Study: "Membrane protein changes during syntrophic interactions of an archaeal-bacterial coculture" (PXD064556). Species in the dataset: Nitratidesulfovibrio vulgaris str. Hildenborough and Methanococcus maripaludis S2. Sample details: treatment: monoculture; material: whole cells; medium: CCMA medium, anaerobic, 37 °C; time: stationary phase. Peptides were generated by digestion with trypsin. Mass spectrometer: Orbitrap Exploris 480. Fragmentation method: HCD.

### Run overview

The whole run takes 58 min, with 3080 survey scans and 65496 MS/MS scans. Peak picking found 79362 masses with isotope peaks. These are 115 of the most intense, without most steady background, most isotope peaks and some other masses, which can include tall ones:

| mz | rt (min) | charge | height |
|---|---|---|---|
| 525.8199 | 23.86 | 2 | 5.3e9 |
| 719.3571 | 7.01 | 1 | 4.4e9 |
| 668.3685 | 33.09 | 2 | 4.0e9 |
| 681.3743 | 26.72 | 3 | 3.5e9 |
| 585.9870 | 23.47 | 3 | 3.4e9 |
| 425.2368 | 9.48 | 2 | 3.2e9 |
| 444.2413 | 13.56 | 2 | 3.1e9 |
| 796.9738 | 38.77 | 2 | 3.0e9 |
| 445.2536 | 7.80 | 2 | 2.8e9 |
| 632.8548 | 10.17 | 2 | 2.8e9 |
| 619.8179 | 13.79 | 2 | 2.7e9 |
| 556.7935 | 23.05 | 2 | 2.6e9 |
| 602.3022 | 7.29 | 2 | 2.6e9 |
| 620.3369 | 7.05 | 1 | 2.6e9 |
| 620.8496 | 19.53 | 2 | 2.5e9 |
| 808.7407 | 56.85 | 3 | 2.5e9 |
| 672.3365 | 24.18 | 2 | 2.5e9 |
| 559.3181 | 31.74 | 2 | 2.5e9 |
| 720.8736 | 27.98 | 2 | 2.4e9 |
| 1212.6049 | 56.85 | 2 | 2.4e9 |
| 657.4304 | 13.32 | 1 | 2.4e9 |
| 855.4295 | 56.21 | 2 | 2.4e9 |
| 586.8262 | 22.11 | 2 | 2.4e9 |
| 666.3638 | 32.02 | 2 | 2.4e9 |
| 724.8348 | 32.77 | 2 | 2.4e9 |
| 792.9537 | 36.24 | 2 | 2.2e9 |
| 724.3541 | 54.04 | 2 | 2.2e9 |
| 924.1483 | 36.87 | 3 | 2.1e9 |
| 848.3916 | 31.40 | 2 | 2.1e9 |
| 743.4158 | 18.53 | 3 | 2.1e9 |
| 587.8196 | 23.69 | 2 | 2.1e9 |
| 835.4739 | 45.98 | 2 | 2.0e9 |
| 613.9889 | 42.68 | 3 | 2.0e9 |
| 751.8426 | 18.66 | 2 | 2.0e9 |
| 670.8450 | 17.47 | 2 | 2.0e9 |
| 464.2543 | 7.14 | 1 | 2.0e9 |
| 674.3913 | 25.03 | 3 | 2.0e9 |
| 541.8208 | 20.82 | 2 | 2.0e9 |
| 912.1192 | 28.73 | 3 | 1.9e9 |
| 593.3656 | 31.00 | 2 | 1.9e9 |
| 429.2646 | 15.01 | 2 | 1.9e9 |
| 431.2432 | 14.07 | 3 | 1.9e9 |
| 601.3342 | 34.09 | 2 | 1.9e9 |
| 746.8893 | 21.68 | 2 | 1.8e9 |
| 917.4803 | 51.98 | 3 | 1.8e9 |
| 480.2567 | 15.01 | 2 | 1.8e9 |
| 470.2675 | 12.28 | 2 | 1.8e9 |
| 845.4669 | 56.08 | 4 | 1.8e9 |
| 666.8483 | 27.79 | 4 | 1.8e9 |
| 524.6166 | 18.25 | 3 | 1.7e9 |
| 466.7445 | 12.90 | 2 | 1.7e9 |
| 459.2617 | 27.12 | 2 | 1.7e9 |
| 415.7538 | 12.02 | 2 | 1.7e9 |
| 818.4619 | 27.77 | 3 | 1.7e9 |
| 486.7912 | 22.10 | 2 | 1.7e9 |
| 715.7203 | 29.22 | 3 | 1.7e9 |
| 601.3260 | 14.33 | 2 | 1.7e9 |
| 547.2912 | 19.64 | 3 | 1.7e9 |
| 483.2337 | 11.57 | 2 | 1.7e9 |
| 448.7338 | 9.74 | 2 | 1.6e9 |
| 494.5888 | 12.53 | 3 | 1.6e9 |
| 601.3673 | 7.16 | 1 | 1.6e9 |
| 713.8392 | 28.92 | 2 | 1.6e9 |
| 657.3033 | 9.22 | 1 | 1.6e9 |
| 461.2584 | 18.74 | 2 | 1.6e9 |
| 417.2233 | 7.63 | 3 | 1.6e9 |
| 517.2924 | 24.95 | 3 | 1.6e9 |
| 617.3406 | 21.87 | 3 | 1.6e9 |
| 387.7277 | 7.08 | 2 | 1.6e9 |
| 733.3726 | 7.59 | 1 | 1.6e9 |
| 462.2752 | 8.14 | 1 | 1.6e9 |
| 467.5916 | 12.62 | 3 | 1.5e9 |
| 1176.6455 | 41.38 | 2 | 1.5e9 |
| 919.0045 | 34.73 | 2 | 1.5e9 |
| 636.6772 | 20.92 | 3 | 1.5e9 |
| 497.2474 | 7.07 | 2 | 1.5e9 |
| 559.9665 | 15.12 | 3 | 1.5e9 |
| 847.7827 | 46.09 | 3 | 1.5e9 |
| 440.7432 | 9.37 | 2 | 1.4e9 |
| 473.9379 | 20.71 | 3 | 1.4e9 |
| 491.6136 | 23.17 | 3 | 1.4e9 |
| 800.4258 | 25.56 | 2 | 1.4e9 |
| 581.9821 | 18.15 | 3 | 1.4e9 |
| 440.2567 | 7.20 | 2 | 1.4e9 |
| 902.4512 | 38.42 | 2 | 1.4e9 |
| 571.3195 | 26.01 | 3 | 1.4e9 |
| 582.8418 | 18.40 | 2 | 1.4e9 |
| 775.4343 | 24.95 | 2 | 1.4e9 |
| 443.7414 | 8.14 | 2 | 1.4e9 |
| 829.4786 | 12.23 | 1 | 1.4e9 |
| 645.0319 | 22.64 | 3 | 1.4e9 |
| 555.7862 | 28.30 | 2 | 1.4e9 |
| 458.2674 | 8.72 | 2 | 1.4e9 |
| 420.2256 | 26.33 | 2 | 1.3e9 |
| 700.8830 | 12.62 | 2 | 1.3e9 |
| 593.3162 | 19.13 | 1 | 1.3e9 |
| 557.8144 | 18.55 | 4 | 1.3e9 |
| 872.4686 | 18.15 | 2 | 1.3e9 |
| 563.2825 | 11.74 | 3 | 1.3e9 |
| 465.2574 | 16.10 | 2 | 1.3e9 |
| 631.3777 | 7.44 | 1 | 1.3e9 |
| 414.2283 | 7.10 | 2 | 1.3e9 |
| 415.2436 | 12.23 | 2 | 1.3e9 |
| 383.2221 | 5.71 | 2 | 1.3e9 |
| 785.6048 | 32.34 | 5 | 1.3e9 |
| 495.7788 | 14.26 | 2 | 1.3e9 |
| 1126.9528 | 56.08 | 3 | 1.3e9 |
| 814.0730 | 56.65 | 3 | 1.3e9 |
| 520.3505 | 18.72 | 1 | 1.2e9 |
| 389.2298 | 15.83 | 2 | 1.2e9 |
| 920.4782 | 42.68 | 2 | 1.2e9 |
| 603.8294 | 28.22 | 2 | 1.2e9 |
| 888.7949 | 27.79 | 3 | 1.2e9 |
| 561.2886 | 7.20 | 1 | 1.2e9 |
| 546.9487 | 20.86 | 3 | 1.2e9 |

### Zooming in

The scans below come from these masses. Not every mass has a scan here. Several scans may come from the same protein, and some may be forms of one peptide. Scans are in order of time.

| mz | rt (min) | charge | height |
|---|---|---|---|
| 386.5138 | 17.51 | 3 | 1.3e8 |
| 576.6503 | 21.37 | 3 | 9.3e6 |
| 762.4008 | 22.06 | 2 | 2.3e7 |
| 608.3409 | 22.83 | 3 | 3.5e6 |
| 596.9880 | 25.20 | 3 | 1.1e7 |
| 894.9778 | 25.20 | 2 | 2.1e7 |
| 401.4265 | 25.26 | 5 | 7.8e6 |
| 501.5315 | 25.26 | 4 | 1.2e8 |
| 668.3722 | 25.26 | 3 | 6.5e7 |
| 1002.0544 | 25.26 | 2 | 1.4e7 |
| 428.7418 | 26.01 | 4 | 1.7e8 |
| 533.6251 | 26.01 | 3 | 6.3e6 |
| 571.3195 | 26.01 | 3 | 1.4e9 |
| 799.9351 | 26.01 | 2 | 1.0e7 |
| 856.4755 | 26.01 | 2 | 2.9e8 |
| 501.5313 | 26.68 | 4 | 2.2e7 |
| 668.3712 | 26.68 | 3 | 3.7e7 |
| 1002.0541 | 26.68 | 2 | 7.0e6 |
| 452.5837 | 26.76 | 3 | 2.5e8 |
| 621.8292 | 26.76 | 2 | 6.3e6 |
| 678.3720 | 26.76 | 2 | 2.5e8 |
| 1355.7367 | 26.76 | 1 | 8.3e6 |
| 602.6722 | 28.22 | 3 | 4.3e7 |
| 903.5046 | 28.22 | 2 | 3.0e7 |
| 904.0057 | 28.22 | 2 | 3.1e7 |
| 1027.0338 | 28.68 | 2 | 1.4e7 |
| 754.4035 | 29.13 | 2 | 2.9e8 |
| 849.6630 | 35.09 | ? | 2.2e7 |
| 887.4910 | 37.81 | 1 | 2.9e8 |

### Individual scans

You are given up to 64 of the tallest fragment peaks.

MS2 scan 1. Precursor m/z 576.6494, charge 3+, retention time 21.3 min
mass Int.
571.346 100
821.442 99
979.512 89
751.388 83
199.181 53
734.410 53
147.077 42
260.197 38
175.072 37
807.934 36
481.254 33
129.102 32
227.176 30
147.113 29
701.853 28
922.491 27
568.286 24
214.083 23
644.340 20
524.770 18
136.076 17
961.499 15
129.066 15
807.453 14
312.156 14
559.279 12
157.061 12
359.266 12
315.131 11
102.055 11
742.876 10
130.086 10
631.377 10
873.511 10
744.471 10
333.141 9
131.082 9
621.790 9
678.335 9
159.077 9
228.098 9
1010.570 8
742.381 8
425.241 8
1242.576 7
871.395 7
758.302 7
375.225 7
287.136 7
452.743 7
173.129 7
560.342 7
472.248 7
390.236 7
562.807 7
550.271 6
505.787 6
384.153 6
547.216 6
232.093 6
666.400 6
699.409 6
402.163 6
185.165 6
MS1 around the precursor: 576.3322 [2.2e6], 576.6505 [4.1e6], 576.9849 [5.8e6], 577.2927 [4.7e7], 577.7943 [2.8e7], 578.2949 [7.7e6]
What it could be: none found

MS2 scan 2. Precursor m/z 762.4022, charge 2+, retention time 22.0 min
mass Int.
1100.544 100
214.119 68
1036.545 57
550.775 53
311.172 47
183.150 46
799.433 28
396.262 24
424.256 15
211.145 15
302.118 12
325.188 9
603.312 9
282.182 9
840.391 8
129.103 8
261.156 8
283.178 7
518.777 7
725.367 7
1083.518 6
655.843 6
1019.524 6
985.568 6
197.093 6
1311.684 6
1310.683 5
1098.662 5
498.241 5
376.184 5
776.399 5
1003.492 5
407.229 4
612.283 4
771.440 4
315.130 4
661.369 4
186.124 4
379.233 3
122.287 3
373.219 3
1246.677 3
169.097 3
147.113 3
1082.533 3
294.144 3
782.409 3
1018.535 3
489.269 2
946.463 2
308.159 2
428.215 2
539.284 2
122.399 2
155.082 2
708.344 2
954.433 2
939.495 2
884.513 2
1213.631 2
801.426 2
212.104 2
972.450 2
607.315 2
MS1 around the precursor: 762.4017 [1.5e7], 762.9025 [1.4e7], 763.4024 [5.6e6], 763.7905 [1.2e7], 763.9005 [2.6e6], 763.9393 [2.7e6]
What it could be: {"VNPIPGM[+15.9949]PVNIDNK": 0.99}
From: peptidylprolyl isomerase (slyD, Q6LZQ2)
Fragment annotation:
1100.544 → y10+
214.119 → b2+
1036.545 → y10-CH4SO+
550.775 → y10++
311.172 → b3+
183.150 → int(PI-CO)
799.433 → y7+
396.262 → a4+
424.256 → b4+
211.145 → int(PI)
302.118 → int(PGM[+15.9949])
325.188 → int(NPI)
603.312 → y5+
129.103 → y1-H2O+
261.156 → y2+
283.178 → a3+
518.777 → y10-CH4SO++
725.367 → b7+
1083.518 → y10-NH3+
655.843 → y12++
197.093 → b2-NH3+
1311.684 → y12+ isotope
1310.683 → y12+
498.241 → int(PGM[+15.9949]PV)
376.184 → y3+
1003.492 → y9+
407.229 → b4-NH3+
612.283 → int(PGM[+15.9949]PVN)
661.369 → b7-CH4SO+
186.124 → a2+
1246.677 → y12-CH4SO+
147.113 → y1+
1082.533 → y10-H2O+
294.144 → b3-NH3+
782.409 → y7-NH3+
489.269 → y4+
946.463 → y8+
539.284 → int(PVNID)
155.082 → int(PG)
708.344 → b7-NH3+
939.495 → y9-CH4SO+
1213.631 → y11+
212.104 → int(NP)
607.315 → y11++

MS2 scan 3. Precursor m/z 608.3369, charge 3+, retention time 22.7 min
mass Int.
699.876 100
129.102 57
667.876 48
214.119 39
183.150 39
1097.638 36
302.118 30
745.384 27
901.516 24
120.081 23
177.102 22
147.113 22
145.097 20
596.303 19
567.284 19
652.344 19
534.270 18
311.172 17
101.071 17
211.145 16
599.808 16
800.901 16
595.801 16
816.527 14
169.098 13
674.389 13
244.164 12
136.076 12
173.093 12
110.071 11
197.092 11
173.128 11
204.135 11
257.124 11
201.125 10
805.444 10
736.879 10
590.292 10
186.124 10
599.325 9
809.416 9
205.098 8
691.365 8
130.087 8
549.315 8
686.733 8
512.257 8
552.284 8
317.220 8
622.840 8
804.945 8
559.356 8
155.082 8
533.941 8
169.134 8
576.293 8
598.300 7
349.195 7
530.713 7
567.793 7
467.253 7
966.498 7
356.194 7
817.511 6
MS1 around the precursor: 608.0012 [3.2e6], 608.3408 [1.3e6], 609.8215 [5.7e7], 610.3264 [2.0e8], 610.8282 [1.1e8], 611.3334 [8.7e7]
What it could be: {"VNPIPGM[+15.9949]PVNIDNKIGK via the M+1 peak": 0.70, "VNPIP[+15.9949]GMPVNIDNKIGK via the M+1 peak": 0.25}
From: peptidylprolyl isomerase (slyD, Q6LZQ2)
Fragment annotation for the leading candidate:
699.876 → y13++
129.102 → y1-H2O+
667.876 → y13-CH4SO++
214.119 → b2+
1097.638 → y10+
302.118 → int(PGM[+15.9949])
901.516 → y8+
147.113 → y1+
311.172 → b3+
674.389 → y6+
197.092 → b2-NH3+
204.135 → y2+
805.444 → y15++ isotope
186.124 → a2+
691.365 → y13-NH3++
130.087 → y1-NH3+
549.315 → y10++
512.257 → int(PIPGM[+15.9949])
317.220 → y3+
622.840 → y11++
804.945 → y15++
559.356 → y5+

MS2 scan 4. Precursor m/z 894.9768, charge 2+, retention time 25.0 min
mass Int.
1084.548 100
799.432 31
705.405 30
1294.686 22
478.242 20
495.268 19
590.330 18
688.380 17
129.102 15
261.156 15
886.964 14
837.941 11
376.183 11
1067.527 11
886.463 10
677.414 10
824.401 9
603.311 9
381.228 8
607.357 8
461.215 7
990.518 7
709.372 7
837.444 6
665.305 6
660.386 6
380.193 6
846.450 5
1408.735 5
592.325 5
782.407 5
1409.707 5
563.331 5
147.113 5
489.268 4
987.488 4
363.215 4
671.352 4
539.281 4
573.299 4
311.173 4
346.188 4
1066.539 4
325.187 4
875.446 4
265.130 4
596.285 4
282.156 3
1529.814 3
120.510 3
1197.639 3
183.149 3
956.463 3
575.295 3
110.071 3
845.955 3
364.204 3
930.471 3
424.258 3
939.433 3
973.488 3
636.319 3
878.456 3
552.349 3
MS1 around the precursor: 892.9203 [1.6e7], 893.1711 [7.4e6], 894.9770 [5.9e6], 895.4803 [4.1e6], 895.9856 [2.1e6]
Relative to scan 2, the neutral mass is about 265.15 Da heavier. Recurring here: that scan's y1+, y2+, y3+, y4+, y5+ and y7+. Shifted by that mass: that scan's b7+ to 990.518 (b9+ here).
What it could be: {"H[+15.9949]KVNPIPGMPVNIDNK": 0.99}
From: peptidylprolyl isomerase (slyD, Q6LZQ2)
Fragment annotation:
1084.548 → y10+
799.432 → y7+
705.405 → b6+
1294.686 → y12+
478.242 → b4-NH3+
495.268 → b4+
688.380 → b6-NH3+
129.102 → y1-H2O+
261.156 → y2+
886.964 → p-NH3++ isotope
376.183 → y3+
1067.527 → y10-NH3+
886.463 → p-NH3++
677.414 → a6+
603.311 → y5+
381.228 → b3+
990.518 → b9+
1408.735 → y13+
592.325 → b5+
782.407 → y7-NH3+
147.113 → y1+
489.268 → y4+
987.488 → y9+
363.215 → b3-H2O+
539.281 → int(PVNID)
311.173 → int(VNP)
1066.539 → y10-H2O+
325.187 → int(NPI)
265.130 → b2-NH3+
596.285 → int(PGMPVN)
282.156 → b2+
1197.639 → y11+
575.295 → b5-NH3+
110.071 → imm H
930.471 → y8+
424.258 → int(VNPI)
973.488 → b9-NH3+

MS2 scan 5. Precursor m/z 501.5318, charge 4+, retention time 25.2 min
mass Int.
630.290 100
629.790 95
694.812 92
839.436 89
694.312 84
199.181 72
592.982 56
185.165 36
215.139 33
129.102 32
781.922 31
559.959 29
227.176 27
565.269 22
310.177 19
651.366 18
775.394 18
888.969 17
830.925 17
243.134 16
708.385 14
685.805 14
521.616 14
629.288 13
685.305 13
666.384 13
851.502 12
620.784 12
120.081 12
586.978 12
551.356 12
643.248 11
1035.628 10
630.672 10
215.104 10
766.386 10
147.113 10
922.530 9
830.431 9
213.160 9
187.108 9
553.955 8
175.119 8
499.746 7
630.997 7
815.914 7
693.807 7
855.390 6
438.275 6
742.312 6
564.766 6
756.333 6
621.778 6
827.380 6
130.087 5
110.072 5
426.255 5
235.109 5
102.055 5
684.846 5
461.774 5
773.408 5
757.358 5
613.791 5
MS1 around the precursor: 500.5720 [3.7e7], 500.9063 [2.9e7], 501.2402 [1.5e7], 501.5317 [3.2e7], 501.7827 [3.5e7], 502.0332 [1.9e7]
What it could be: {"ILVDFNHELAGKDLKYK": 0.99}
From: peptidylprolyl isomerase (slyD, Q6LZQ2)
Fragment annotation:
839.436 → b7+
199.181 → a2+
592.982 → y15+++
185.165 → int(LV-CO)
215.139 → int(EL-CO)
129.102 → y1-H2O+
781.922 → y13++
559.959 → y14+++
227.176 → b2+
310.177 → y2+
651.366 → y11++
888.969 → y15++
830.925 → y14-NH3++
243.134 → int(EL)
708.385 → y12++
521.616 → y13+++
666.384 → y5+
851.502 → y7+
120.081 → imm F
551.356 → y4+
1035.628 → y9+
630.672 → y16+++
215.104 → int(VD)
147.113 → y1+
922.530 → y8+
830.431 → y14-H2O++
213.160 → int(LV)
187.108 → int(VD-CO)
438.275 → y3+
130.087 → y1-NH3+
110.072 → imm H
426.255 → y7++
102.055 → imm E
461.774 → y8++
773.408 → y13-NH3++

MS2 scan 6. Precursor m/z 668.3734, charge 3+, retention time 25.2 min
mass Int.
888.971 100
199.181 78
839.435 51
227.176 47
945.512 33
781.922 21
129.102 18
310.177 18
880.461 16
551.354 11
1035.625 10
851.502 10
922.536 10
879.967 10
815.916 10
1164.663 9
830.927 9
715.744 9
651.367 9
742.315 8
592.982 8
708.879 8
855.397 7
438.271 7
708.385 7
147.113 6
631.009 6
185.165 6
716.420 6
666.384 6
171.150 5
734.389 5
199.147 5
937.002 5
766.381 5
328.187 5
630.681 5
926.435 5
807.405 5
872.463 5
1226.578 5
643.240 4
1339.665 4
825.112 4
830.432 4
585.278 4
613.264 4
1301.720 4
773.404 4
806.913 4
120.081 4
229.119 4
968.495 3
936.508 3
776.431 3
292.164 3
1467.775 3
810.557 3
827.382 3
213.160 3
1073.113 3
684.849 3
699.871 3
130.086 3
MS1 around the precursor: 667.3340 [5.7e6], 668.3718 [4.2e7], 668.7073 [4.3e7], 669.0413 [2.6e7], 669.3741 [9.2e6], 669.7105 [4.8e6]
Same neutral mass as scan 5, at another charge and at about the same time. The peaks in common include that scan's y8+, y9+, y11++, y12++, y13++, y15++, y15+++ and y16+++.
What it could be: {"ILVDFNHELAGKDLKYK": 0.99}
From: peptidylprolyl isomerase (slyD, Q6LZQ2)
Fragment annotation:
888.971 → y15++
199.181 → a2+
839.435 → b7+
227.176 → b2+
945.512 → y16++
781.922 → y13++
129.102 → y1-H2O+
310.177 → y2+
880.461 → y15-NH3++
551.354 → y4+
1035.625 → y9+
851.502 → y7+
922.536 → y8+
879.967 → y15-H2O++
1164.663 → y10+
830.927 → y14-NH3++
651.367 → y11++
592.982 → y15+++
438.271 → y3+
708.385 → y12++
147.113 → y1+
631.009 → y16+++ isotope
185.165 → int(LV-CO)
666.384 → y5+
937.002 → y16-NH3++
328.187 → int(LVD)
630.681 → y16+++
830.432 → y14-H2O++
1301.720 → y11+
773.404 → y13-NH3++
120.081 → imm F
229.119 → int(DL)
968.495 → b8+
936.508 → y16-H2O++
292.164 → y2-H2O+
213.160 → int(LV)
699.871 → y12-NH3++
130.086 → y1-NH3+

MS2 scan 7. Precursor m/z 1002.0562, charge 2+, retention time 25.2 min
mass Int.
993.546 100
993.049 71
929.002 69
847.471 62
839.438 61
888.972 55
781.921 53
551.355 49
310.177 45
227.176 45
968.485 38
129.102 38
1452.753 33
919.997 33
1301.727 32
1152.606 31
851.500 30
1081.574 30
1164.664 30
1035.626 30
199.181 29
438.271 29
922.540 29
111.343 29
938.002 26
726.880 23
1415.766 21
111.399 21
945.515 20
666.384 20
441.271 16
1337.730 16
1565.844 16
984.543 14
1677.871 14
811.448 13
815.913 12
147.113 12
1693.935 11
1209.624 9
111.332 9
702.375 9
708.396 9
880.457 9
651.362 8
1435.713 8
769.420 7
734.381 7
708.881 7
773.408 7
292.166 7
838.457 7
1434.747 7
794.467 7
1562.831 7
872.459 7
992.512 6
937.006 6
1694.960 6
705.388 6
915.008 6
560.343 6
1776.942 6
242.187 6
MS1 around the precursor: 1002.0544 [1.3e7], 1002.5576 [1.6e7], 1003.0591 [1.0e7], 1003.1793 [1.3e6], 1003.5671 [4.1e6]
Same neutral mass as scan 5, at another charge and at about the same time. Recurring here: that scan's y5+, y7+, y8+, y9+, y11++, y12++, y13++ and y15++.
What it could be: {"ILVDFNHELAGKDLKYK": 0.99}
From: peptidylprolyl isomerase (slyD, Q6LZQ2)
Fragment annotation:
993.546 → p-NH3++
993.049 → p-H2O++
929.002 → b16++
847.471 → b15++
839.438 → b7+
888.972 → y15++
781.921 → y13++
551.355 → y4+
310.177 → y2+
227.176 → b2+
968.485 → b8+
129.102 → y1-H2O+
1452.753 → b13+
919.997 → b16-H2O++
1301.727 → y11+
1152.606 → b10+
851.500 → y7+
1081.574 → b9+
1164.664 → y10+
1035.626 → y9+
199.181 → a2+
438.271 → y3+
922.540 → y8+
726.880 → b13++
1415.766 → y12+
945.515 → y16++
666.384 → y5+
441.271 → b4+
1337.730 → b12+
1565.844 → b14+
1677.871 → y14+
811.448 → a7+
147.113 → y1+
1693.935 → b15+
1209.624 → b11+
702.375 → b6+
708.396 → y12++
880.457 → y15-NH3++
651.362 → y11++
1435.713 → b13-NH3+
773.408 → y13-NH3++
292.166 → y2-H2O+
838.457 → b15-H2O++
1434.747 → b13-H2O+
1562.831 → y13+
937.006 → y16-NH3++
1776.942 → y15+
242.187 → int(LK)

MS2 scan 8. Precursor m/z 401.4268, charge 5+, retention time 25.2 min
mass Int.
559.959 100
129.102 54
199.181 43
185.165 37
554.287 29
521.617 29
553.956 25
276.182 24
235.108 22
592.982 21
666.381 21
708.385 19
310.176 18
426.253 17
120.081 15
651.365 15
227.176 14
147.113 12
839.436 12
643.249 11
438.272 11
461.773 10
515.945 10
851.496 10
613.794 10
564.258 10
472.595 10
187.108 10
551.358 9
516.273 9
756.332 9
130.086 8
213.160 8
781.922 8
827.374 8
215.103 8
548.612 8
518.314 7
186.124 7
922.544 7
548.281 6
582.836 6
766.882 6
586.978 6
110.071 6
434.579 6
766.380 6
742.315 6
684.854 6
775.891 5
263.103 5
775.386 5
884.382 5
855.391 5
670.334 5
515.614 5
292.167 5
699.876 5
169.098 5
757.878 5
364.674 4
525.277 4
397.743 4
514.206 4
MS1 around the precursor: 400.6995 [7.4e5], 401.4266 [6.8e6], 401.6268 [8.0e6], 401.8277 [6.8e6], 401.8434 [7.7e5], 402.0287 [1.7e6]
The same neutral mass as scan 7, in a different charge state and at about the same time. The peaks in common include that scan's y3+, y4+, y5+, y7+, y8+, y11++, y12++ and y13++.
What it could be: {"ILVDFNHELAGKDLKYK": 0.99}
From: peptidylprolyl isomerase (slyD, Q6LZQ2)
Fragment annotation:
559.959 → y14+++
129.102 → y1-H2O+
199.181 → a2+
185.165 → int(LV-CO)
521.617 → y13+++
276.182 → y4++
235.108 → int(DF-CO)
592.982 → y15+++
666.381 → y5+
708.385 → y12++
310.176 → y2+
426.253 → y7++
120.081 → imm F
651.365 → y11++
227.176 → b2+
147.113 → y1+
839.436 → b7+
438.272 → y3+
461.773 → y8++
851.496 → y7+
472.595 → y12+++
187.108 → int(VD-CO)
551.358 → y4+
130.086 → y1-NH3+
213.160 → int(LV)
781.922 → y13++
215.103 → int(VD)
518.314 → y9++
186.124 → int(GK)
922.544 → y8+
582.836 → y10++
110.071 → imm H
434.579 → y11+++
263.103 → int(DF)
292.167 → y2-H2O+
699.876 → y12-NH3++
397.743 → y6++
514.206 → int(DFNH)

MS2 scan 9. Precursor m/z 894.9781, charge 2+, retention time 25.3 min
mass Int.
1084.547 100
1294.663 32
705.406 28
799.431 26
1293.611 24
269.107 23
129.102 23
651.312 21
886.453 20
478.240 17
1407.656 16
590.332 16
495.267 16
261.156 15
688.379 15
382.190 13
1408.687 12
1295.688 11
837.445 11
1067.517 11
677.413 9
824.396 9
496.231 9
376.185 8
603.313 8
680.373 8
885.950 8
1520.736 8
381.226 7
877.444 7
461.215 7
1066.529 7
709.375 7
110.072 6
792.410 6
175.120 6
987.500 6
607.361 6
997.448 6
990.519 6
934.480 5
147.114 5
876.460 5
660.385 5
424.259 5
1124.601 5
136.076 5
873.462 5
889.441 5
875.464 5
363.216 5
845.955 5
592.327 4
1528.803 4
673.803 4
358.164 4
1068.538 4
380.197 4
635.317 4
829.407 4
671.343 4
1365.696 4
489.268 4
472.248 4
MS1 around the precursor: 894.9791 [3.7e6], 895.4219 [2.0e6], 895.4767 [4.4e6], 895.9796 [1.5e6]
The same precursor as scan 4 and at about the same time. Shared peaks include that scan's y1+, y2+, y3+, y4+, y5+, y7+, y9+ and y10+.
What it could be: {"H[+15.9949]KVNPIPGMPVNIDNK": 0.99}
From: peptidylprolyl isomerase (slyD, Q6LZQ2)
Fragment annotation:
1084.547 → y10+
705.406 → b6+
799.431 → y7+
129.102 → y1-H2O+
886.453 → p-NH3++
478.240 → b4-NH3+
495.267 → b4+
261.156 → y2+
688.379 → b6-NH3+
1067.517 → y10-NH3+
677.413 → a6+
376.185 → y3+
603.313 → y5+
381.226 → b3+
1066.529 → y10-H2O+
110.072 → imm H
987.500 → y9+
990.519 → b9+
147.114 → y1+
424.259 → int(VNPI)
363.216 → b3-H2O+
592.327 → b5+
1528.803 → b14+
489.268 → y4+
472.248 → y4-NH3+

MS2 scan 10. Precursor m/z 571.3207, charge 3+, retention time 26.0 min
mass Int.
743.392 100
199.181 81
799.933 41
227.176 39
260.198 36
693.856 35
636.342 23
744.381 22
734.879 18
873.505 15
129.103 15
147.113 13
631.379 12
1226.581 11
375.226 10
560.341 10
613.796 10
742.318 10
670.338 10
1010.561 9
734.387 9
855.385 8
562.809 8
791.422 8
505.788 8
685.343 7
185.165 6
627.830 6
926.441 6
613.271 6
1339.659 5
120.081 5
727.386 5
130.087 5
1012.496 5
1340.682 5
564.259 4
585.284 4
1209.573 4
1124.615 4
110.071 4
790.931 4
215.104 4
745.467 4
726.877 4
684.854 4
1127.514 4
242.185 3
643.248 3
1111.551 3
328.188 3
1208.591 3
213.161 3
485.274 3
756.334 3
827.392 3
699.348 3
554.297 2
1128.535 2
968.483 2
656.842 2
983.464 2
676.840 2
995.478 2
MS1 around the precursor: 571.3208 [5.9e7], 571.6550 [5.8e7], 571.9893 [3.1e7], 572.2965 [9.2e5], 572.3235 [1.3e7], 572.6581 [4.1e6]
Relative to scan 8, the neutral mass is about 291.16 Da lighter. Shared peaks include that scan's b2+ and y1+. Shifted by that mass, divided by the ion's charge: that scan's y4+ to 260.198 (y2+ here), y5+ to 375.226 (y3+ here), y7+ to 560.341 (y5+ here), y8+ to 631.379 (y6+ here), y11++ to 505.788 (y9++ here).
What it could be: {"ILVDFNHELAGKDLK": 0.99}
From: peptidylprolyl isomerase (slyD, Q6LZQ2)
Fragment annotation:
743.392 → y13++
199.181 → a2+
799.933 → y14++
227.176 → b2+
260.198 → y2+
693.856 → y12++
636.342 → y11++
734.879 → y13-NH3++
873.505 → y8+
129.103 → y1-H2O+
147.113 → y1+
631.379 → y6+
375.226 → y3+
560.341 → y5+
1010.561 → y9+
734.387 → y13-H2O++
562.809 → y10++
791.422 → y14-NH3++
505.788 → y9++
185.165 → int(LV-CO)
627.830 → y11-NH3++
120.081 → imm F
727.386 → b13++ isotope
130.087 → y1-NH3+
1124.615 → y10+
110.071 → imm H
790.931 → y14-H2O++
215.104 → int(VD)
726.877 → b13++
684.854 → y12-H2O++
242.185 → y2-H2O+
328.188 → int(LVD)
213.161 → int(LV)
554.297 → y10-NH3++
968.483 → b8+

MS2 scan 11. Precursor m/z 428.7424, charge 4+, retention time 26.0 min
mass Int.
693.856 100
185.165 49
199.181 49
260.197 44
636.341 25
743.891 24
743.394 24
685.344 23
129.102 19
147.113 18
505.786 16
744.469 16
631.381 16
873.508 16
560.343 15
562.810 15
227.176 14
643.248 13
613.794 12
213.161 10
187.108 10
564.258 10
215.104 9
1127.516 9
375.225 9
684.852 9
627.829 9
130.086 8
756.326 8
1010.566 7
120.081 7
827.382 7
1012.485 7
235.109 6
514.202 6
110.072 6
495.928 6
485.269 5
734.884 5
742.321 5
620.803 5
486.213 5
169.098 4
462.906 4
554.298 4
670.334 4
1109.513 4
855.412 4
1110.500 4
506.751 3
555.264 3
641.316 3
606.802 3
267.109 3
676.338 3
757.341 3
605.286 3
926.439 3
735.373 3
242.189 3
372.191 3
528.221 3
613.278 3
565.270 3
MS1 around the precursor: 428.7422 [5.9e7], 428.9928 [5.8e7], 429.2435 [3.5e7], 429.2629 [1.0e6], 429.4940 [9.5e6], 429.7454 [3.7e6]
Same neutral mass as scan 10, in a different charge state and at about the same time. Recurring here: that scan's y6+, y8+, y9+, y9++, y10++, y11++, y12++ and y13++.
What it could be: {"ILVDFNHELAGKDLK": 0.99}
From: peptidylprolyl isomerase (slyD, Q6LZQ2)
Fragment annotation:
693.856 → y12++
185.165 → int(LV-CO)
199.181 → a2+
260.197 → y2+
636.341 → y11++
743.891 → y13++ isotope
743.394 → y13++
129.102 → y1-H2O+
147.113 → y1+
505.786 → y9++
744.469 → y7+
631.381 → y6+
873.508 → y8+
560.343 → y5+
562.810 → y10++
227.176 → b2+
213.161 → int(LV)
187.108 → int(VD-CO)
215.104 → int(VD)
375.225 → y3+
684.852 → y12-H2O++
627.829 → y11-NH3++
130.086 → y1-NH3+
1010.566 → y9+
120.081 → imm F
514.202 → int(DFNH)
110.072 → imm H
495.928 → y13+++
734.884 → y13-NH3++
462.906 → y12+++
554.298 → y10-NH3++
267.109 → int(HE)
242.189 → y2-H2O+
372.191 → int(AGKD)
528.221 → int(FNHE)

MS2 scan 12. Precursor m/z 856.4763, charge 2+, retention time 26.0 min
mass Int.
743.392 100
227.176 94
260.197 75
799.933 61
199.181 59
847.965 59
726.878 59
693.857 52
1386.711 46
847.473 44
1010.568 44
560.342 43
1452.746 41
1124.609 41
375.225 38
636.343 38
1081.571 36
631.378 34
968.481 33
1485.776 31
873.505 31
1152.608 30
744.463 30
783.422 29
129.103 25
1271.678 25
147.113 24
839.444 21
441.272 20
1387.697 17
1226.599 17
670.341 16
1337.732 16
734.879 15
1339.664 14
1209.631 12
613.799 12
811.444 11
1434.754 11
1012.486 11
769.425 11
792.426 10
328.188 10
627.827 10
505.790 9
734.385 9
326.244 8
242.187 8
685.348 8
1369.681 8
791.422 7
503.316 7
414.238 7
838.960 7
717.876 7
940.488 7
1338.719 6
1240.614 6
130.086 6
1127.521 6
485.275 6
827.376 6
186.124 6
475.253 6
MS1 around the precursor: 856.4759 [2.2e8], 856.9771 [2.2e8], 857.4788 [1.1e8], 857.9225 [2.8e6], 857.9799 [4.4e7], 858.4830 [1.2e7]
The same neutral mass as scan 10, at another charge and at about the same time. Shared peaks include that scan's y8+, y9+, y9++, y10+, y11++, y12++, y13++ and y14++.
What it could be: {"ILVDFNHELAGKDLK": 0.99}
From: peptidylprolyl isomerase (slyD, Q6LZQ2)
Fragment annotation:
743.392 → y13++
227.176 → b2+
260.197 → y2+
799.933 → y14++
199.181 → a2+
847.965 → p-NH3++
726.878 → b13++
693.857 → y12++
1386.711 → y12+
847.473 → p-H2O++
1010.568 → y9+
560.342 → y5+
1452.746 → b13+
1124.609 → y10+
375.225 → y3+
636.343 → y11++
1081.571 → b9+
631.378 → y6+
968.481 → b8+
1485.776 → y13+
873.505 → y8+
1152.608 → b10+
744.463 → y7+
783.422 → b14++
129.103 → y1-H2O+
1271.678 → y11+
147.113 → y1+
839.444 → b7+
441.272 → b4+
1337.732 → b12+
734.879 → y13-NH3++
1209.631 → b11+
811.444 → a7+
1434.754 → b13-H2O+
328.188 → int(LVD)
627.827 → y11-NH3++
505.790 → y9++
734.385 → y13-H2O++
326.244 → b3+
242.187 → y2-H2O+
1369.681 → y12-NH3+
791.422 → y14-NH3++
503.316 → y4+
414.238 → int(GKDL)
717.876 → b13-H2O++
940.488 → a8+
130.086 → y1-NH3+
186.124 → int(GK)
475.253 → int(LVDF)

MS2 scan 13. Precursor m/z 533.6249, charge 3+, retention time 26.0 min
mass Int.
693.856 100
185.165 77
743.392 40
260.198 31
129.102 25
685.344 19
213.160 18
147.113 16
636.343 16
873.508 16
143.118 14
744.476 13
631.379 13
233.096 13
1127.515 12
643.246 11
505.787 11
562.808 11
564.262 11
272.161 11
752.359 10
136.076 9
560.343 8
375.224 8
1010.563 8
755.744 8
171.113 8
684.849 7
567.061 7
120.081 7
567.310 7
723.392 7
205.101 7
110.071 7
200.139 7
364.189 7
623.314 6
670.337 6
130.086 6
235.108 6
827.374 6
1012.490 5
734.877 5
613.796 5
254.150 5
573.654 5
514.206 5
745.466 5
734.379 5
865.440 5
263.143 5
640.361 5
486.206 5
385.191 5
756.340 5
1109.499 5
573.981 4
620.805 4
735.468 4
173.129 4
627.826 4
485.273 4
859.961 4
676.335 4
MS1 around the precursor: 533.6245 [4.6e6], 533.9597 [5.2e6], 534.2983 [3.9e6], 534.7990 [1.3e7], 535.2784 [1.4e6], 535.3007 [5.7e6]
Relative to scan 12, the neutral mass is about 113.09 Da lighter. The two peak together, so the shorter may have broken off the longer in the ion source. Shared peaks include that scan's y5+, y6+, y8+, y9+, y9++, y11++, y12++ and y13++. Shifted by that mass, divided by the ion's charge: scan 12's b3+ to 213.160 (b2+ here), b13++ to 670.337 (b12++ here).
What it could be: {"LVDFNHELAGKDLK": 0.99}
From: peptidylprolyl isomerase (slyD, Q6LZQ2)
Fragment annotation:
693.856 → y12++
185.165 → a2+
743.392 → y13++
260.198 → y2+
129.102 → y1-H2O+
685.344 → y12-NH3++
213.160 → b2+
147.113 → y1+
636.343 → y11++
873.508 → y8+
631.379 → y6+
505.787 → y9++
562.808 → y10++
272.161 → y5-NH3++
560.343 → y5+
375.224 → y3+
1010.563 → y9+
684.849 → y12-H2O++
120.081 → imm F
110.071 → imm H
670.337 → b12++
130.086 → y1-NH3+
734.877 → y13-NH3++
514.206 → int(DFNH)
734.379 → y13-H2O++
627.826 → y11-NH3++

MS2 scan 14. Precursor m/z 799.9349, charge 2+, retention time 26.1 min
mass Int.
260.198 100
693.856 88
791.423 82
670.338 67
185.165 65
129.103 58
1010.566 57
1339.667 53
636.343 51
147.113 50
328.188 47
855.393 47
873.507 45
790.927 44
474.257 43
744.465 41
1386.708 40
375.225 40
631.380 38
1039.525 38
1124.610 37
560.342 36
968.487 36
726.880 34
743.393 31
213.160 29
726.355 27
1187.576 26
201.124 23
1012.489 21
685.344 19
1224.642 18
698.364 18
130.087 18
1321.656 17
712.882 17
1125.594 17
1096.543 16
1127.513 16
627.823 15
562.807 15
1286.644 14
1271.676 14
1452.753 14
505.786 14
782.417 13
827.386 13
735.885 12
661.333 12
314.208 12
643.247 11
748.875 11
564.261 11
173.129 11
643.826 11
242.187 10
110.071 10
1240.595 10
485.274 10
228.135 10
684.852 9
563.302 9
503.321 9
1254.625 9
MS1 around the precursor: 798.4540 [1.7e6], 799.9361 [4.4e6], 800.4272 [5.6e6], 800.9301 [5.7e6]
Same neutral mass as scan 13, at another charge and at about the same time. Recurring here: that scan's y6+, y8+, y9+, y9++, y10++, y11++, y12++ and y13++.
What it could be: {"LVDFNHELAGKDLK": 0.99}
From: peptidylprolyl isomerase (slyD, Q6LZQ2)
Fragment annotation:
260.198 → y2+
693.856 → y12++
791.423 → p-NH3++
670.338 → b12++
185.165 → a2+
129.103 → y1-H2O+
1010.566 → y9+
1339.667 → b12+
636.343 → y11++
147.113 → y1+
328.188 → b3+
873.507 → y8+
790.927 → p-H2O++
744.465 → y7+
1386.708 → y12+
375.225 → y3+
631.380 → y6+
1039.525 → b9+
1124.610 → y10+
560.342 → y5+
968.487 → b8+
726.880 → b13++
743.393 → y13++
213.160 → b2+
726.355 → b6+
685.344 → y12-NH3++
1224.642 → b11+
698.364 → a6+
130.087 → y1-NH3+
1321.656 → b12-H2O+
1096.543 → b10+
627.823 → y11-NH3++
562.807 → y10++
1271.676 → y11+
1452.753 → b13+
505.786 → y9++
661.333 → b12-H2O++
242.187 → y2-H2O+
110.071 → imm H
684.852 → y12-H2O++
503.321 → y4+

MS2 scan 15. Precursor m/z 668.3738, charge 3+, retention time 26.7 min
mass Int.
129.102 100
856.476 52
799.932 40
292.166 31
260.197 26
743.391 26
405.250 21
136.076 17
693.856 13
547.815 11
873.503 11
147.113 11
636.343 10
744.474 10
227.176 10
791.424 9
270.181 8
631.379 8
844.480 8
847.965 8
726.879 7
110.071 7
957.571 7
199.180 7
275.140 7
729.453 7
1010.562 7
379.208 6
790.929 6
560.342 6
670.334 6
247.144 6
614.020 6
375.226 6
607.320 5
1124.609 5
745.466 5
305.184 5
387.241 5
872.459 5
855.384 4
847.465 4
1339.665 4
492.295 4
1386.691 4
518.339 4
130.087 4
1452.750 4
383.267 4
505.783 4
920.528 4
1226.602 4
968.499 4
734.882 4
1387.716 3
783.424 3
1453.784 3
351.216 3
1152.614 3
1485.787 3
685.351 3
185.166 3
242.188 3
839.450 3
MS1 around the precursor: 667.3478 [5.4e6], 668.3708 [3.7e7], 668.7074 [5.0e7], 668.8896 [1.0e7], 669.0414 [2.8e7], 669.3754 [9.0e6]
The same precursor as scan 6. The peaks in common include that scan's b2+, b7+, b8+ and y1+.
What it could be: {"ILVDFNHELAGKDLKYK": 0.90}
From: peptidylprolyl isomerase (slyD, Q6LZQ2)
Fragment annotation:
129.102 → y1-H2O+
292.166 → y2-H2O+
136.076 → imm Y
147.113 → y1+
227.176 → b2+
847.965 → b15++ isotope
726.879 → b13++
110.071 → imm H
199.180 → a2+
1124.609 → a10+
847.465 → b15++
130.087 → y1-NH3+
1452.750 → b13+
968.499 → b8+
783.424 → b14++
1152.614 → b10+
685.351 → b6-NH3+
839.450 → b7+
Probably co-isolated: AGLHIDPITISAK (2+), giving y3+ 305.184, b4+ 379.208, b5+ 492.295, b6+ 607.320, y7+ 729.453, y8+ 844.480, y9+ 957.571

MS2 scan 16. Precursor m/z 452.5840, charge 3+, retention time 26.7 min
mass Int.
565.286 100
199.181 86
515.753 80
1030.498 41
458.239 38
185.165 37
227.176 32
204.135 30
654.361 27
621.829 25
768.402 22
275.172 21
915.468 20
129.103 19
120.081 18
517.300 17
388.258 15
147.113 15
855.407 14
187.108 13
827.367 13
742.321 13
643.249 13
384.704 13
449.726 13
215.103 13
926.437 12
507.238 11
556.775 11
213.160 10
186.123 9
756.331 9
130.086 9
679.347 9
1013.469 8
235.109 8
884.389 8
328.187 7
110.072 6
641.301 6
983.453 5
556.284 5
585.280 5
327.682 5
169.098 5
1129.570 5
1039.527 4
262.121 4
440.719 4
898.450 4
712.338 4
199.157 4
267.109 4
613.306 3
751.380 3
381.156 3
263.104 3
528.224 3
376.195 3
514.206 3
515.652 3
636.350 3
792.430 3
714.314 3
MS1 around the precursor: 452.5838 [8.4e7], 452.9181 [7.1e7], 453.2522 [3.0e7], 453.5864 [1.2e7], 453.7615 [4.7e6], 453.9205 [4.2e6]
Against scan 12, this peptide measures about 356.21 Da lighter. Recurring here: that scan's b2+ and y1+. Moved by the same mass: scan 12's y5+ to 204.135 (y2+ here), y6+ to 275.172 (y3+ here), y7+ to 388.258 (y4+ here), y8+ to 517.300 (y5+ here), y9+ to 654.361 (y6+ here).
What it could be: {"ILVDFNHELAGK": 0.99}
From: peptidylprolyl isomerase (slyD, Q6LZQ2)
Fragment annotation:
565.286 → y10++
199.181 → a2+
515.753 → y9++
1030.498 → y9+
458.239 → y8++
185.165 → int(LV-CO)
227.176 → b2+
204.135 → y2+
654.361 → y6+
621.829 → y11++
768.402 → y7+
275.172 → y3+
915.468 → y8+
129.103 → y1-H2O+
120.081 → imm F
517.300 → y5+
388.258 → y4+
147.113 → y1+
187.108 → y2-NH3+
384.704 → y7++
449.726 → y8-NH3++
215.103 → int(VD)
507.238 → y9-NH3++
556.775 → y10-NH3++
213.160 → int(LV)
186.123 → y2-H2O+
130.086 → y1-NH3+
1013.469 → y9-NH3+
235.109 → int(DF-CO)
328.187 → int(LVD)
110.072 → imm H
556.284 → y10-H2O++
327.682 → y6++
1129.570 → y10+
262.121 → int(FN)
898.450 → y8-NH3+
267.109 → int(HE)
751.380 → y7-NH3+
263.104 → int(DF)
528.224 → int(FNHE)
376.195 → y7-NH3++
514.206 → int(DFNH)
636.350 → y6-H2O+

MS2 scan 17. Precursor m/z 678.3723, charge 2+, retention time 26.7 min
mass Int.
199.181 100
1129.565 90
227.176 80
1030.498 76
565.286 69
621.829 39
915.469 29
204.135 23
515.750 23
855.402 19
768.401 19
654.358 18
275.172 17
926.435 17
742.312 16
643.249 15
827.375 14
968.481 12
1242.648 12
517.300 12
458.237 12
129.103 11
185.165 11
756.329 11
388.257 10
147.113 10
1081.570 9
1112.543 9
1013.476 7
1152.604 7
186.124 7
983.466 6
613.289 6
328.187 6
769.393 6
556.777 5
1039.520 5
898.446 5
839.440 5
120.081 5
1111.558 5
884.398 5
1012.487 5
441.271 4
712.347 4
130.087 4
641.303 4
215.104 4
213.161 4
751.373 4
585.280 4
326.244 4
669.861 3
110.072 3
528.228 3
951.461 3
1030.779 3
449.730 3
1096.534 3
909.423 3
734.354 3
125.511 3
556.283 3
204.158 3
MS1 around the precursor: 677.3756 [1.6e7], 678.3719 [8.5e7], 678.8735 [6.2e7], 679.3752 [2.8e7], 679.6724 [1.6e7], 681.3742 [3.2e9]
Same neutral mass as scan 16, at another charge and at about the same time. Shared peaks include scan 16's y7+, y8+, y8++, y9+, y9++, y10+, y10++ and y11++.
What it could be: {"ILVDFNHELAGK": 0.99}
From: peptidylprolyl isomerase (slyD, Q6LZQ2)
Fragment annotation:
199.181 → a2+
1129.565 → y10+
227.176 → b2+
1030.498 → y9+
565.286 → y10++
621.829 → y11++
915.469 → y8+
204.135 → y2+
515.750 → y9++
768.401 → y7+
654.358 → y6+
275.172 → y3+
968.481 → b8+
1242.648 → y11+
517.300 → y5+
458.237 → y8++
129.103 → y1-H2O+
185.165 → int(LV-CO)
388.257 → y4+
147.113 → y1+
1081.570 → b9+
1112.543 → y10-NH3+
1013.476 → y9-NH3+
1152.604 → b10+
186.124 → y2-H2O+
328.187 → int(LVD)
556.777 → y10-NH3++
898.446 → y8-NH3+
839.440 → b7+
120.081 → imm F
1111.558 → y10-H2O+
1012.487 → y9-H2O+
441.271 → b4+
130.087 → y1-NH3+
215.104 → int(VD)
213.161 → int(LV)
751.373 → y7-NH3+
326.244 → b3+
669.861 → p-NH3++
110.072 → imm H
951.461 → b8-NH3+
449.730 → y8-NH3++
556.283 → y10-H2O++

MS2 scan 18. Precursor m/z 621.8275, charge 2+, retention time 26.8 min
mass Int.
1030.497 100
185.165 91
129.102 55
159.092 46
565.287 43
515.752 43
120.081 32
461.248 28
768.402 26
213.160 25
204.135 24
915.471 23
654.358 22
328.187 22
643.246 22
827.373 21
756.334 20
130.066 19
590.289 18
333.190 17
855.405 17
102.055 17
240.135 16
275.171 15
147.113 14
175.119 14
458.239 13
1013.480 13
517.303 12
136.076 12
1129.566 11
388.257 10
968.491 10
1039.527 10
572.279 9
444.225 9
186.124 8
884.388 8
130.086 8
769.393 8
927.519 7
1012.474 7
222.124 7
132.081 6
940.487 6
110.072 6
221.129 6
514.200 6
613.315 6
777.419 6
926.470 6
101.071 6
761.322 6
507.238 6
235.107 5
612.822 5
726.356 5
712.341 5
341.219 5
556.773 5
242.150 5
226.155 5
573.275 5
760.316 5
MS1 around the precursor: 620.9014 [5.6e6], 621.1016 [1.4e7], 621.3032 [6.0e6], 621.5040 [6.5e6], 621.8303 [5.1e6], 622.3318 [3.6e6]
Compared with scan 17, the neutral mass is about 113.09 Da lighter. The two peak together, so the shorter may have broken off the longer in the ion source. Shared peaks include that scan's y6+, y7+, y8+, y8++, y9+, y9++, y10+ and y10++. Shifted by that mass: scan 17's b3+ to 213.160 (b2+ here), b4+ to 328.187 (b3+ here), b7+ to 726.356 (b6+ here), b8+ to 855.405 (b7+ here), b9+ to 968.491 (b8+ here).
What it could be: {"LVDFNHELAGK": 0.99}
From: peptidylprolyl isomerase (slyD, Q6LZQ2)
Fragment annotation:
1030.497 → y9+
185.165 → a2+
129.102 → y1-H2O+
565.287 → y10++
515.752 → y9++
120.081 → imm F
768.402 → y7+
213.160 → b2+
204.135 → y2+
915.471 → y8+
654.358 → y6+
328.187 → b3+
855.405 → b7+
102.055 → imm E
275.171 → y3+
147.113 → y1+
458.239 → y8++
1013.480 → y9-NH3+
517.303 → y5+
1129.566 → y10+
388.257 → y4+
968.491 → b8+
1039.527 → b9+
186.124 → y2-H2O+
130.086 → y1-NH3+
940.487 → a8+
110.072 → imm H
613.315 → p-NH3++
507.238 → y9-NH3++
612.822 → p-H2O++
726.356 → b6+
556.773 → y10-NH3++
242.150 → int(LAG)

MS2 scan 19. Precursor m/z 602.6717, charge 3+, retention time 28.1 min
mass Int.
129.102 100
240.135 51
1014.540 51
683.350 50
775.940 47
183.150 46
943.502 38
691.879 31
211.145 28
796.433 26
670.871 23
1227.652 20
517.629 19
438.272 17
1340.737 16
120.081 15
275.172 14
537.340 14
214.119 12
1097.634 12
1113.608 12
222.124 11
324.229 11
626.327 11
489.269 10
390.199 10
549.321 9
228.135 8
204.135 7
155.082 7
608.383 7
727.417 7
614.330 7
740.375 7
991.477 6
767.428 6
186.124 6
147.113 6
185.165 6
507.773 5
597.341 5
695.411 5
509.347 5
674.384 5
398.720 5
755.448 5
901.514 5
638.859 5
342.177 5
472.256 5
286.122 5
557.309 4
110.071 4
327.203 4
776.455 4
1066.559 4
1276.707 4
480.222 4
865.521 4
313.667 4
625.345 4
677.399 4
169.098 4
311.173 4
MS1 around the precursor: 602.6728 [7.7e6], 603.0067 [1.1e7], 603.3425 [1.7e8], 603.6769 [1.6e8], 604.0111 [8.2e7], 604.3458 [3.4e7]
Relative to scan 2, the neutral mass is about 282.20 Da heavier. The peaks in common include scan 2's b2+, b3+ and y1+. Shifted by that mass, divided by the ion's charge: that scan's y10++ to 691.879 (y13++ here).
What it could be: {"VNPIPGMPVNIDNKIGK": 0.99}
From: peptidylprolyl isomerase (slyD, Q6LZQ2)
Fragment annotation:
129.102 → y1-H2O+
691.879 → y13++
214.119 → b2+
1097.634 → y10+
549.321 → y10++
204.135 → y2+
186.124 → a2+
147.113 → y1+
674.384 → y6+
901.514 → y8+
311.173 → b3+

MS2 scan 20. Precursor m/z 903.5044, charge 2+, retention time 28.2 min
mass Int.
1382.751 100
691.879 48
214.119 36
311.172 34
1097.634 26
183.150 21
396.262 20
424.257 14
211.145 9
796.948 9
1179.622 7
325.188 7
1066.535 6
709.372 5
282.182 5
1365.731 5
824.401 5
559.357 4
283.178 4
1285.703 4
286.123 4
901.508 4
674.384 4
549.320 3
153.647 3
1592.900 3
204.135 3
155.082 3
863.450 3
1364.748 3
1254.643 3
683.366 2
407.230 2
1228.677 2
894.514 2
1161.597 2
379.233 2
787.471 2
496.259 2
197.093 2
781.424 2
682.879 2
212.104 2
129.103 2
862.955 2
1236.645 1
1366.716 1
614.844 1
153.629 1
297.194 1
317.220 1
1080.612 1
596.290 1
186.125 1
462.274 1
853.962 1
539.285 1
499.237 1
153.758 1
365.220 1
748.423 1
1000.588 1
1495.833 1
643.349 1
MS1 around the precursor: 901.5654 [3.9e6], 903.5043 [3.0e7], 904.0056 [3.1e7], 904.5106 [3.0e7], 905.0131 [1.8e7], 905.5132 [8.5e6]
Same neutral mass as scan 19, at another charge and at about the same time. The peaks in common include scan 19's b2+, b3+, y2+, y6+, y8+, y10+, y10++ and y13++.
What it could be: {"VNPIPGMPVNIDNKIGK": 0.99}
From: peptidylprolyl isomerase (slyD, Q6LZQ2)
Fragment annotation:
1382.751 → y13+
691.879 → y13++
214.119 → b2+
311.172 → b3+
1097.634 → y10+
183.150 → int(PI-CO)
396.262 → a4+
424.257 → b4+
211.145 → int(PI)
796.948 → y15++
325.188 → int(NPI)
709.372 → b7+
1365.731 → y13-NH3+
559.357 → y5+
283.178 → a3+
1285.703 → y12+
286.123 → int(PGM)
901.508 → y8+
674.384 → y6+
549.320 → y10++
1592.900 → y15+
204.135 → y2+
155.082 → int(PG)
1364.748 → y13-H2O+
683.366 → y13-NH3++
407.230 → b4-NH3+
1228.677 → y11+
787.471 → y7+
496.259 → int(PIPGM)
197.093 → b2-NH3+
682.879 → y13-H2O++
212.104 → int(NP)
129.103 → y1-H2O+
614.844 → y11++
317.220 → y3+
1080.612 → y10-NH3+
596.290 → int(PGMPVN)
186.125 → a2+
853.962 → y16++
539.285 → int(PVNID)
365.220 → int(PIPG)
748.423 → y14++
1000.588 → y9+
1495.833 → y14+
643.349 → y12++

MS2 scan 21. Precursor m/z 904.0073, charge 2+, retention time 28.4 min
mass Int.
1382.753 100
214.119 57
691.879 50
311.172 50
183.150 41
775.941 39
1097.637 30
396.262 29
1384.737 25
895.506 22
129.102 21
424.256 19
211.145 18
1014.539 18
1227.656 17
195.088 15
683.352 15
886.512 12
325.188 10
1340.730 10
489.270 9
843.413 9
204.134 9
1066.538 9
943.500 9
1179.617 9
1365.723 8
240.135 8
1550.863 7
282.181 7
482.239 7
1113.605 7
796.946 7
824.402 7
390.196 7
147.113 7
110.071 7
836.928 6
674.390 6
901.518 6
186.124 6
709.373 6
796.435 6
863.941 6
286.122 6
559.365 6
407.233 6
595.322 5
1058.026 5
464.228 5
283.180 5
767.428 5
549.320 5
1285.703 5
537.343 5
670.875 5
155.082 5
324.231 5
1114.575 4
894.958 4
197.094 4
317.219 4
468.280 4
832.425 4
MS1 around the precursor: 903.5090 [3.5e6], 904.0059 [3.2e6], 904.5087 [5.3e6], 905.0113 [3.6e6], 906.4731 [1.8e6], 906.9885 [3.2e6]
What it could be: {"VNPIPGMPVNIDNKIGK via the M+1 peak": 0.99}
From: peptidylprolyl isomerase (slyD, Q6LZQ2)
Fragment annotation:
1382.753 → y13+
214.119 → b2+
691.879 → y13++
311.172 → b3+
183.150 → int(PI-CO)
1097.637 → y10+
396.262 → a4+
129.102 → y1-H2O+
424.256 → b4+
211.145 → int(PI)
325.188 → int(NPI)
204.134 → y2+
1365.723 → y13-NH3+
796.946 → y15++
147.113 → y1+
674.390 → y6+
901.518 → y8+
186.124 → a2+
709.373 → b7+
286.122 → int(PGM)
559.365 → y5+
407.233 → b4-NH3+
283.180 → a3+
549.320 → y10++
1285.703 → y12+
155.082 → int(PG)
197.094 → b2-NH3+
317.219 → y3+

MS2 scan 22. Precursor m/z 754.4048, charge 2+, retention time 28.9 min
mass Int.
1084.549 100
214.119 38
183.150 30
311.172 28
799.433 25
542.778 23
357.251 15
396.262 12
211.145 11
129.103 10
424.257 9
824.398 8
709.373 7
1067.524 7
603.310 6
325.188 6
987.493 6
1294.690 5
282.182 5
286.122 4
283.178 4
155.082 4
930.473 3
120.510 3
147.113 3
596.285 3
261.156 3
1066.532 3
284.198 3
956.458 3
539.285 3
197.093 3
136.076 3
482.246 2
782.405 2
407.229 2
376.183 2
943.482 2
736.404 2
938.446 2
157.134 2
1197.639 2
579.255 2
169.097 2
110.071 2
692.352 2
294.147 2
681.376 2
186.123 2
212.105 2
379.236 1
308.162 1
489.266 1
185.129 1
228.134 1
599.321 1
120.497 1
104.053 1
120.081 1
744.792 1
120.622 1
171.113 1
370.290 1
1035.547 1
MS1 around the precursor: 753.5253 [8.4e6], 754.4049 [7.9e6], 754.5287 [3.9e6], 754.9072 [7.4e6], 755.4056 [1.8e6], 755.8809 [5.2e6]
Relative to scan 2, this peptide measures about 15.99 Da lighter. The peaks in common include scan 2's b3+, b4+, y1+, y2+, y3+, y4+, y5+ and y7+. Shifted by that mass, divided by the ion's charge: scan 2's b7+ to 709.373, y8+ to 930.473, y9+ to 987.493, y10+ to 1084.549, y10++ to 542.778.
What it could be: {"VNPIPGMPVNIDNK": 0.99}
From: peptidylprolyl isomerase (slyD, Q6LZQ2)
Fragment annotation:
1084.549 → y10+
214.119 → b2+
183.150 → int(PI-CO)
311.172 → b3+
799.433 → y7+
542.778 → y10++
396.262 → a4+
211.145 → int(PI)
129.103 → y1-H2O+
424.257 → b4+
709.373 → b7+
1067.524 → y10-NH3+
603.310 → y5+
325.188 → int(NPI)
987.493 → y9+
1294.690 → y12+
286.122 → int(PGM)
283.178 → a3+
155.082 → int(PG)
930.473 → y8+
147.113 → y1+
596.285 → int(PGMPVN)
261.156 → y2+
1066.532 → y10-H2O+
539.285 → int(PVNID)
197.093 → b2-NH3+
482.246 → int(PGMPV)
782.405 → y7-NH3+
407.229 → b4-NH3+
376.183 → y3+
1197.639 → y11+
692.352 → b7-NH3+
294.147 → b3-NH3+
681.376 → a7+
186.123 → a2+
212.105 → int(NP)
489.266 → y4+
228.134 → int(NI)
599.321 → y11++
104.053 → imm M

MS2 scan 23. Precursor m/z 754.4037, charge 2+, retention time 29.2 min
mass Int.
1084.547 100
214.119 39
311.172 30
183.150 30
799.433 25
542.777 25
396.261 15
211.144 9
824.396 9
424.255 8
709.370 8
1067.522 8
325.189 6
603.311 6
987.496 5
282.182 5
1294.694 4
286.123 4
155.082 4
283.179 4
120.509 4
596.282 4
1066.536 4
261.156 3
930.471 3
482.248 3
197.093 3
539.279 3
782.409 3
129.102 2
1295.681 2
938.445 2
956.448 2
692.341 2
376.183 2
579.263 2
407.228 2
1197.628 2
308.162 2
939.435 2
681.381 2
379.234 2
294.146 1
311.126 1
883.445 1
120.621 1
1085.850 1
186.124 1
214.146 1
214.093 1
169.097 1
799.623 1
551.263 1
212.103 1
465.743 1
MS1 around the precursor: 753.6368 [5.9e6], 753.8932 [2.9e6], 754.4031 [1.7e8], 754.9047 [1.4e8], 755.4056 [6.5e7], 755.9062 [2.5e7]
The same precursor as scan 22 and at about the same time. Recurring here: scan 22's y5+, y7+, y8+, y9+, y10+, y10++, y11+ and y12+.
What it could be: {"VNPIPGMPVNIDNK": 0.99}
From: peptidylprolyl isomerase (slyD, Q6LZQ2)
Fragment annotation:
1084.547 → y10+
214.119 → b2+
311.172 → b3+
183.150 → int(PI-CO)
799.433 → y7+
542.777 → y10++
396.261 → a4+
211.144 → int(PI)
424.255 → b4+
709.370 → b7+
1067.522 → y10-NH3+
325.189 → int(NPI)
603.311 → y5+
987.496 → y9+
1294.694 → y12+
286.123 → int(PGM)
155.082 → int(PG)
283.179 → a3+
1066.536 → y10-H2O+
261.156 → y2+
930.471 → y8+
197.093 → b2-NH3+
539.279 → int(PVNID)
782.409 → y7-NH3+
129.102 → y1-H2O+
692.341 → b7-NH3+
376.183 → y3+
407.228 → b4-NH3+
1197.628 → y11+
681.381 → a7+
294.146 → b3-NH3+
186.124 → a2+
212.103 → int(NP)
465.743 → y8++

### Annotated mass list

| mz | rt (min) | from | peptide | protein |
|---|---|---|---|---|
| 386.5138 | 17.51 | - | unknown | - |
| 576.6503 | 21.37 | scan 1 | unknown | - |
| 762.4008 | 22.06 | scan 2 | VNPIPGM[+15.9949]PVNIDNK | slyD |
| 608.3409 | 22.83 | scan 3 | VNPIPGM[+15.9949]PVNIDNKIGK via the M+1 peak (site uncertain) | slyD |
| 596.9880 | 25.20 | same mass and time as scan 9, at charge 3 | H[+15.9949]KVNPIPGMPVNIDNK | slyD |
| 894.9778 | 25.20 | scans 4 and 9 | H[+15.9949]KVNPIPGMPVNIDNK | slyD |
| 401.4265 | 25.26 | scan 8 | ILVDFNHELAGKDLKYK | slyD |
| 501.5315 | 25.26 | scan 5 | ILVDFNHELAGKDLKYK | slyD |
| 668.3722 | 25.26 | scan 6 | ILVDFNHELAGKDLKYK | slyD |
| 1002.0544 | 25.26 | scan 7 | ILVDFNHELAGKDLKYK | slyD |
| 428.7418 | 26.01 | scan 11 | ILVDFNHELAGKDLK | slyD |
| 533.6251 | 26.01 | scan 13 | LVDFNHELAGKDLK | slyD |
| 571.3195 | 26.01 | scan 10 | ILVDFNHELAGKDLK | slyD |
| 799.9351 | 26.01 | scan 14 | LVDFNHELAGKDLK | slyD |
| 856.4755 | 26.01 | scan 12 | ILVDFNHELAGKDLK | slyD |
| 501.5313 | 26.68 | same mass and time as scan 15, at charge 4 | ILVDFNHELAGKDLKYK | slyD |
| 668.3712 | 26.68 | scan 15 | ILVDFNHELAGKDLKYK | slyD |
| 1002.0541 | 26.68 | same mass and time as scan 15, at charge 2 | ILVDFNHELAGKDLKYK | slyD |
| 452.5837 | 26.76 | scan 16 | ILVDFNHELAGK | slyD |
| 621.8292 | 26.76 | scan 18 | LVDFNHELAGK | slyD |
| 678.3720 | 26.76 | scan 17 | ILVDFNHELAGK | slyD |
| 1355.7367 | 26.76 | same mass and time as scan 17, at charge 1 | ILVDFNHELAGK | slyD |
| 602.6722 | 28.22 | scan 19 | VNPIPGMPVNIDNKIGK | slyD |
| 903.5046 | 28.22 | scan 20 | VNPIPGMPVNIDNKIGK | slyD |
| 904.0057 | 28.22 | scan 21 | VNPIPGMPVNIDNKIGK via the M+1 peak | slyD |
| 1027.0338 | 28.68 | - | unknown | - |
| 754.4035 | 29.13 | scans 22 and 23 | VNPIPGMPVNIDNK | slyD |
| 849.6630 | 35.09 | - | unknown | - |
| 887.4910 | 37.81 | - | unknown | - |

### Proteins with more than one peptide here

- Scans 2, 3, 4, 5, 6, 7, 8, 9, 10, 11, 12, 13, 14, 15, 16, 17, 18, 19, 20, 21, 22 and 23: 8 peptides of peptidylprolyl isomerase (slyD, Q6LZQ2). These scans cover residues 98-116 and 125-141 of its 228 residues.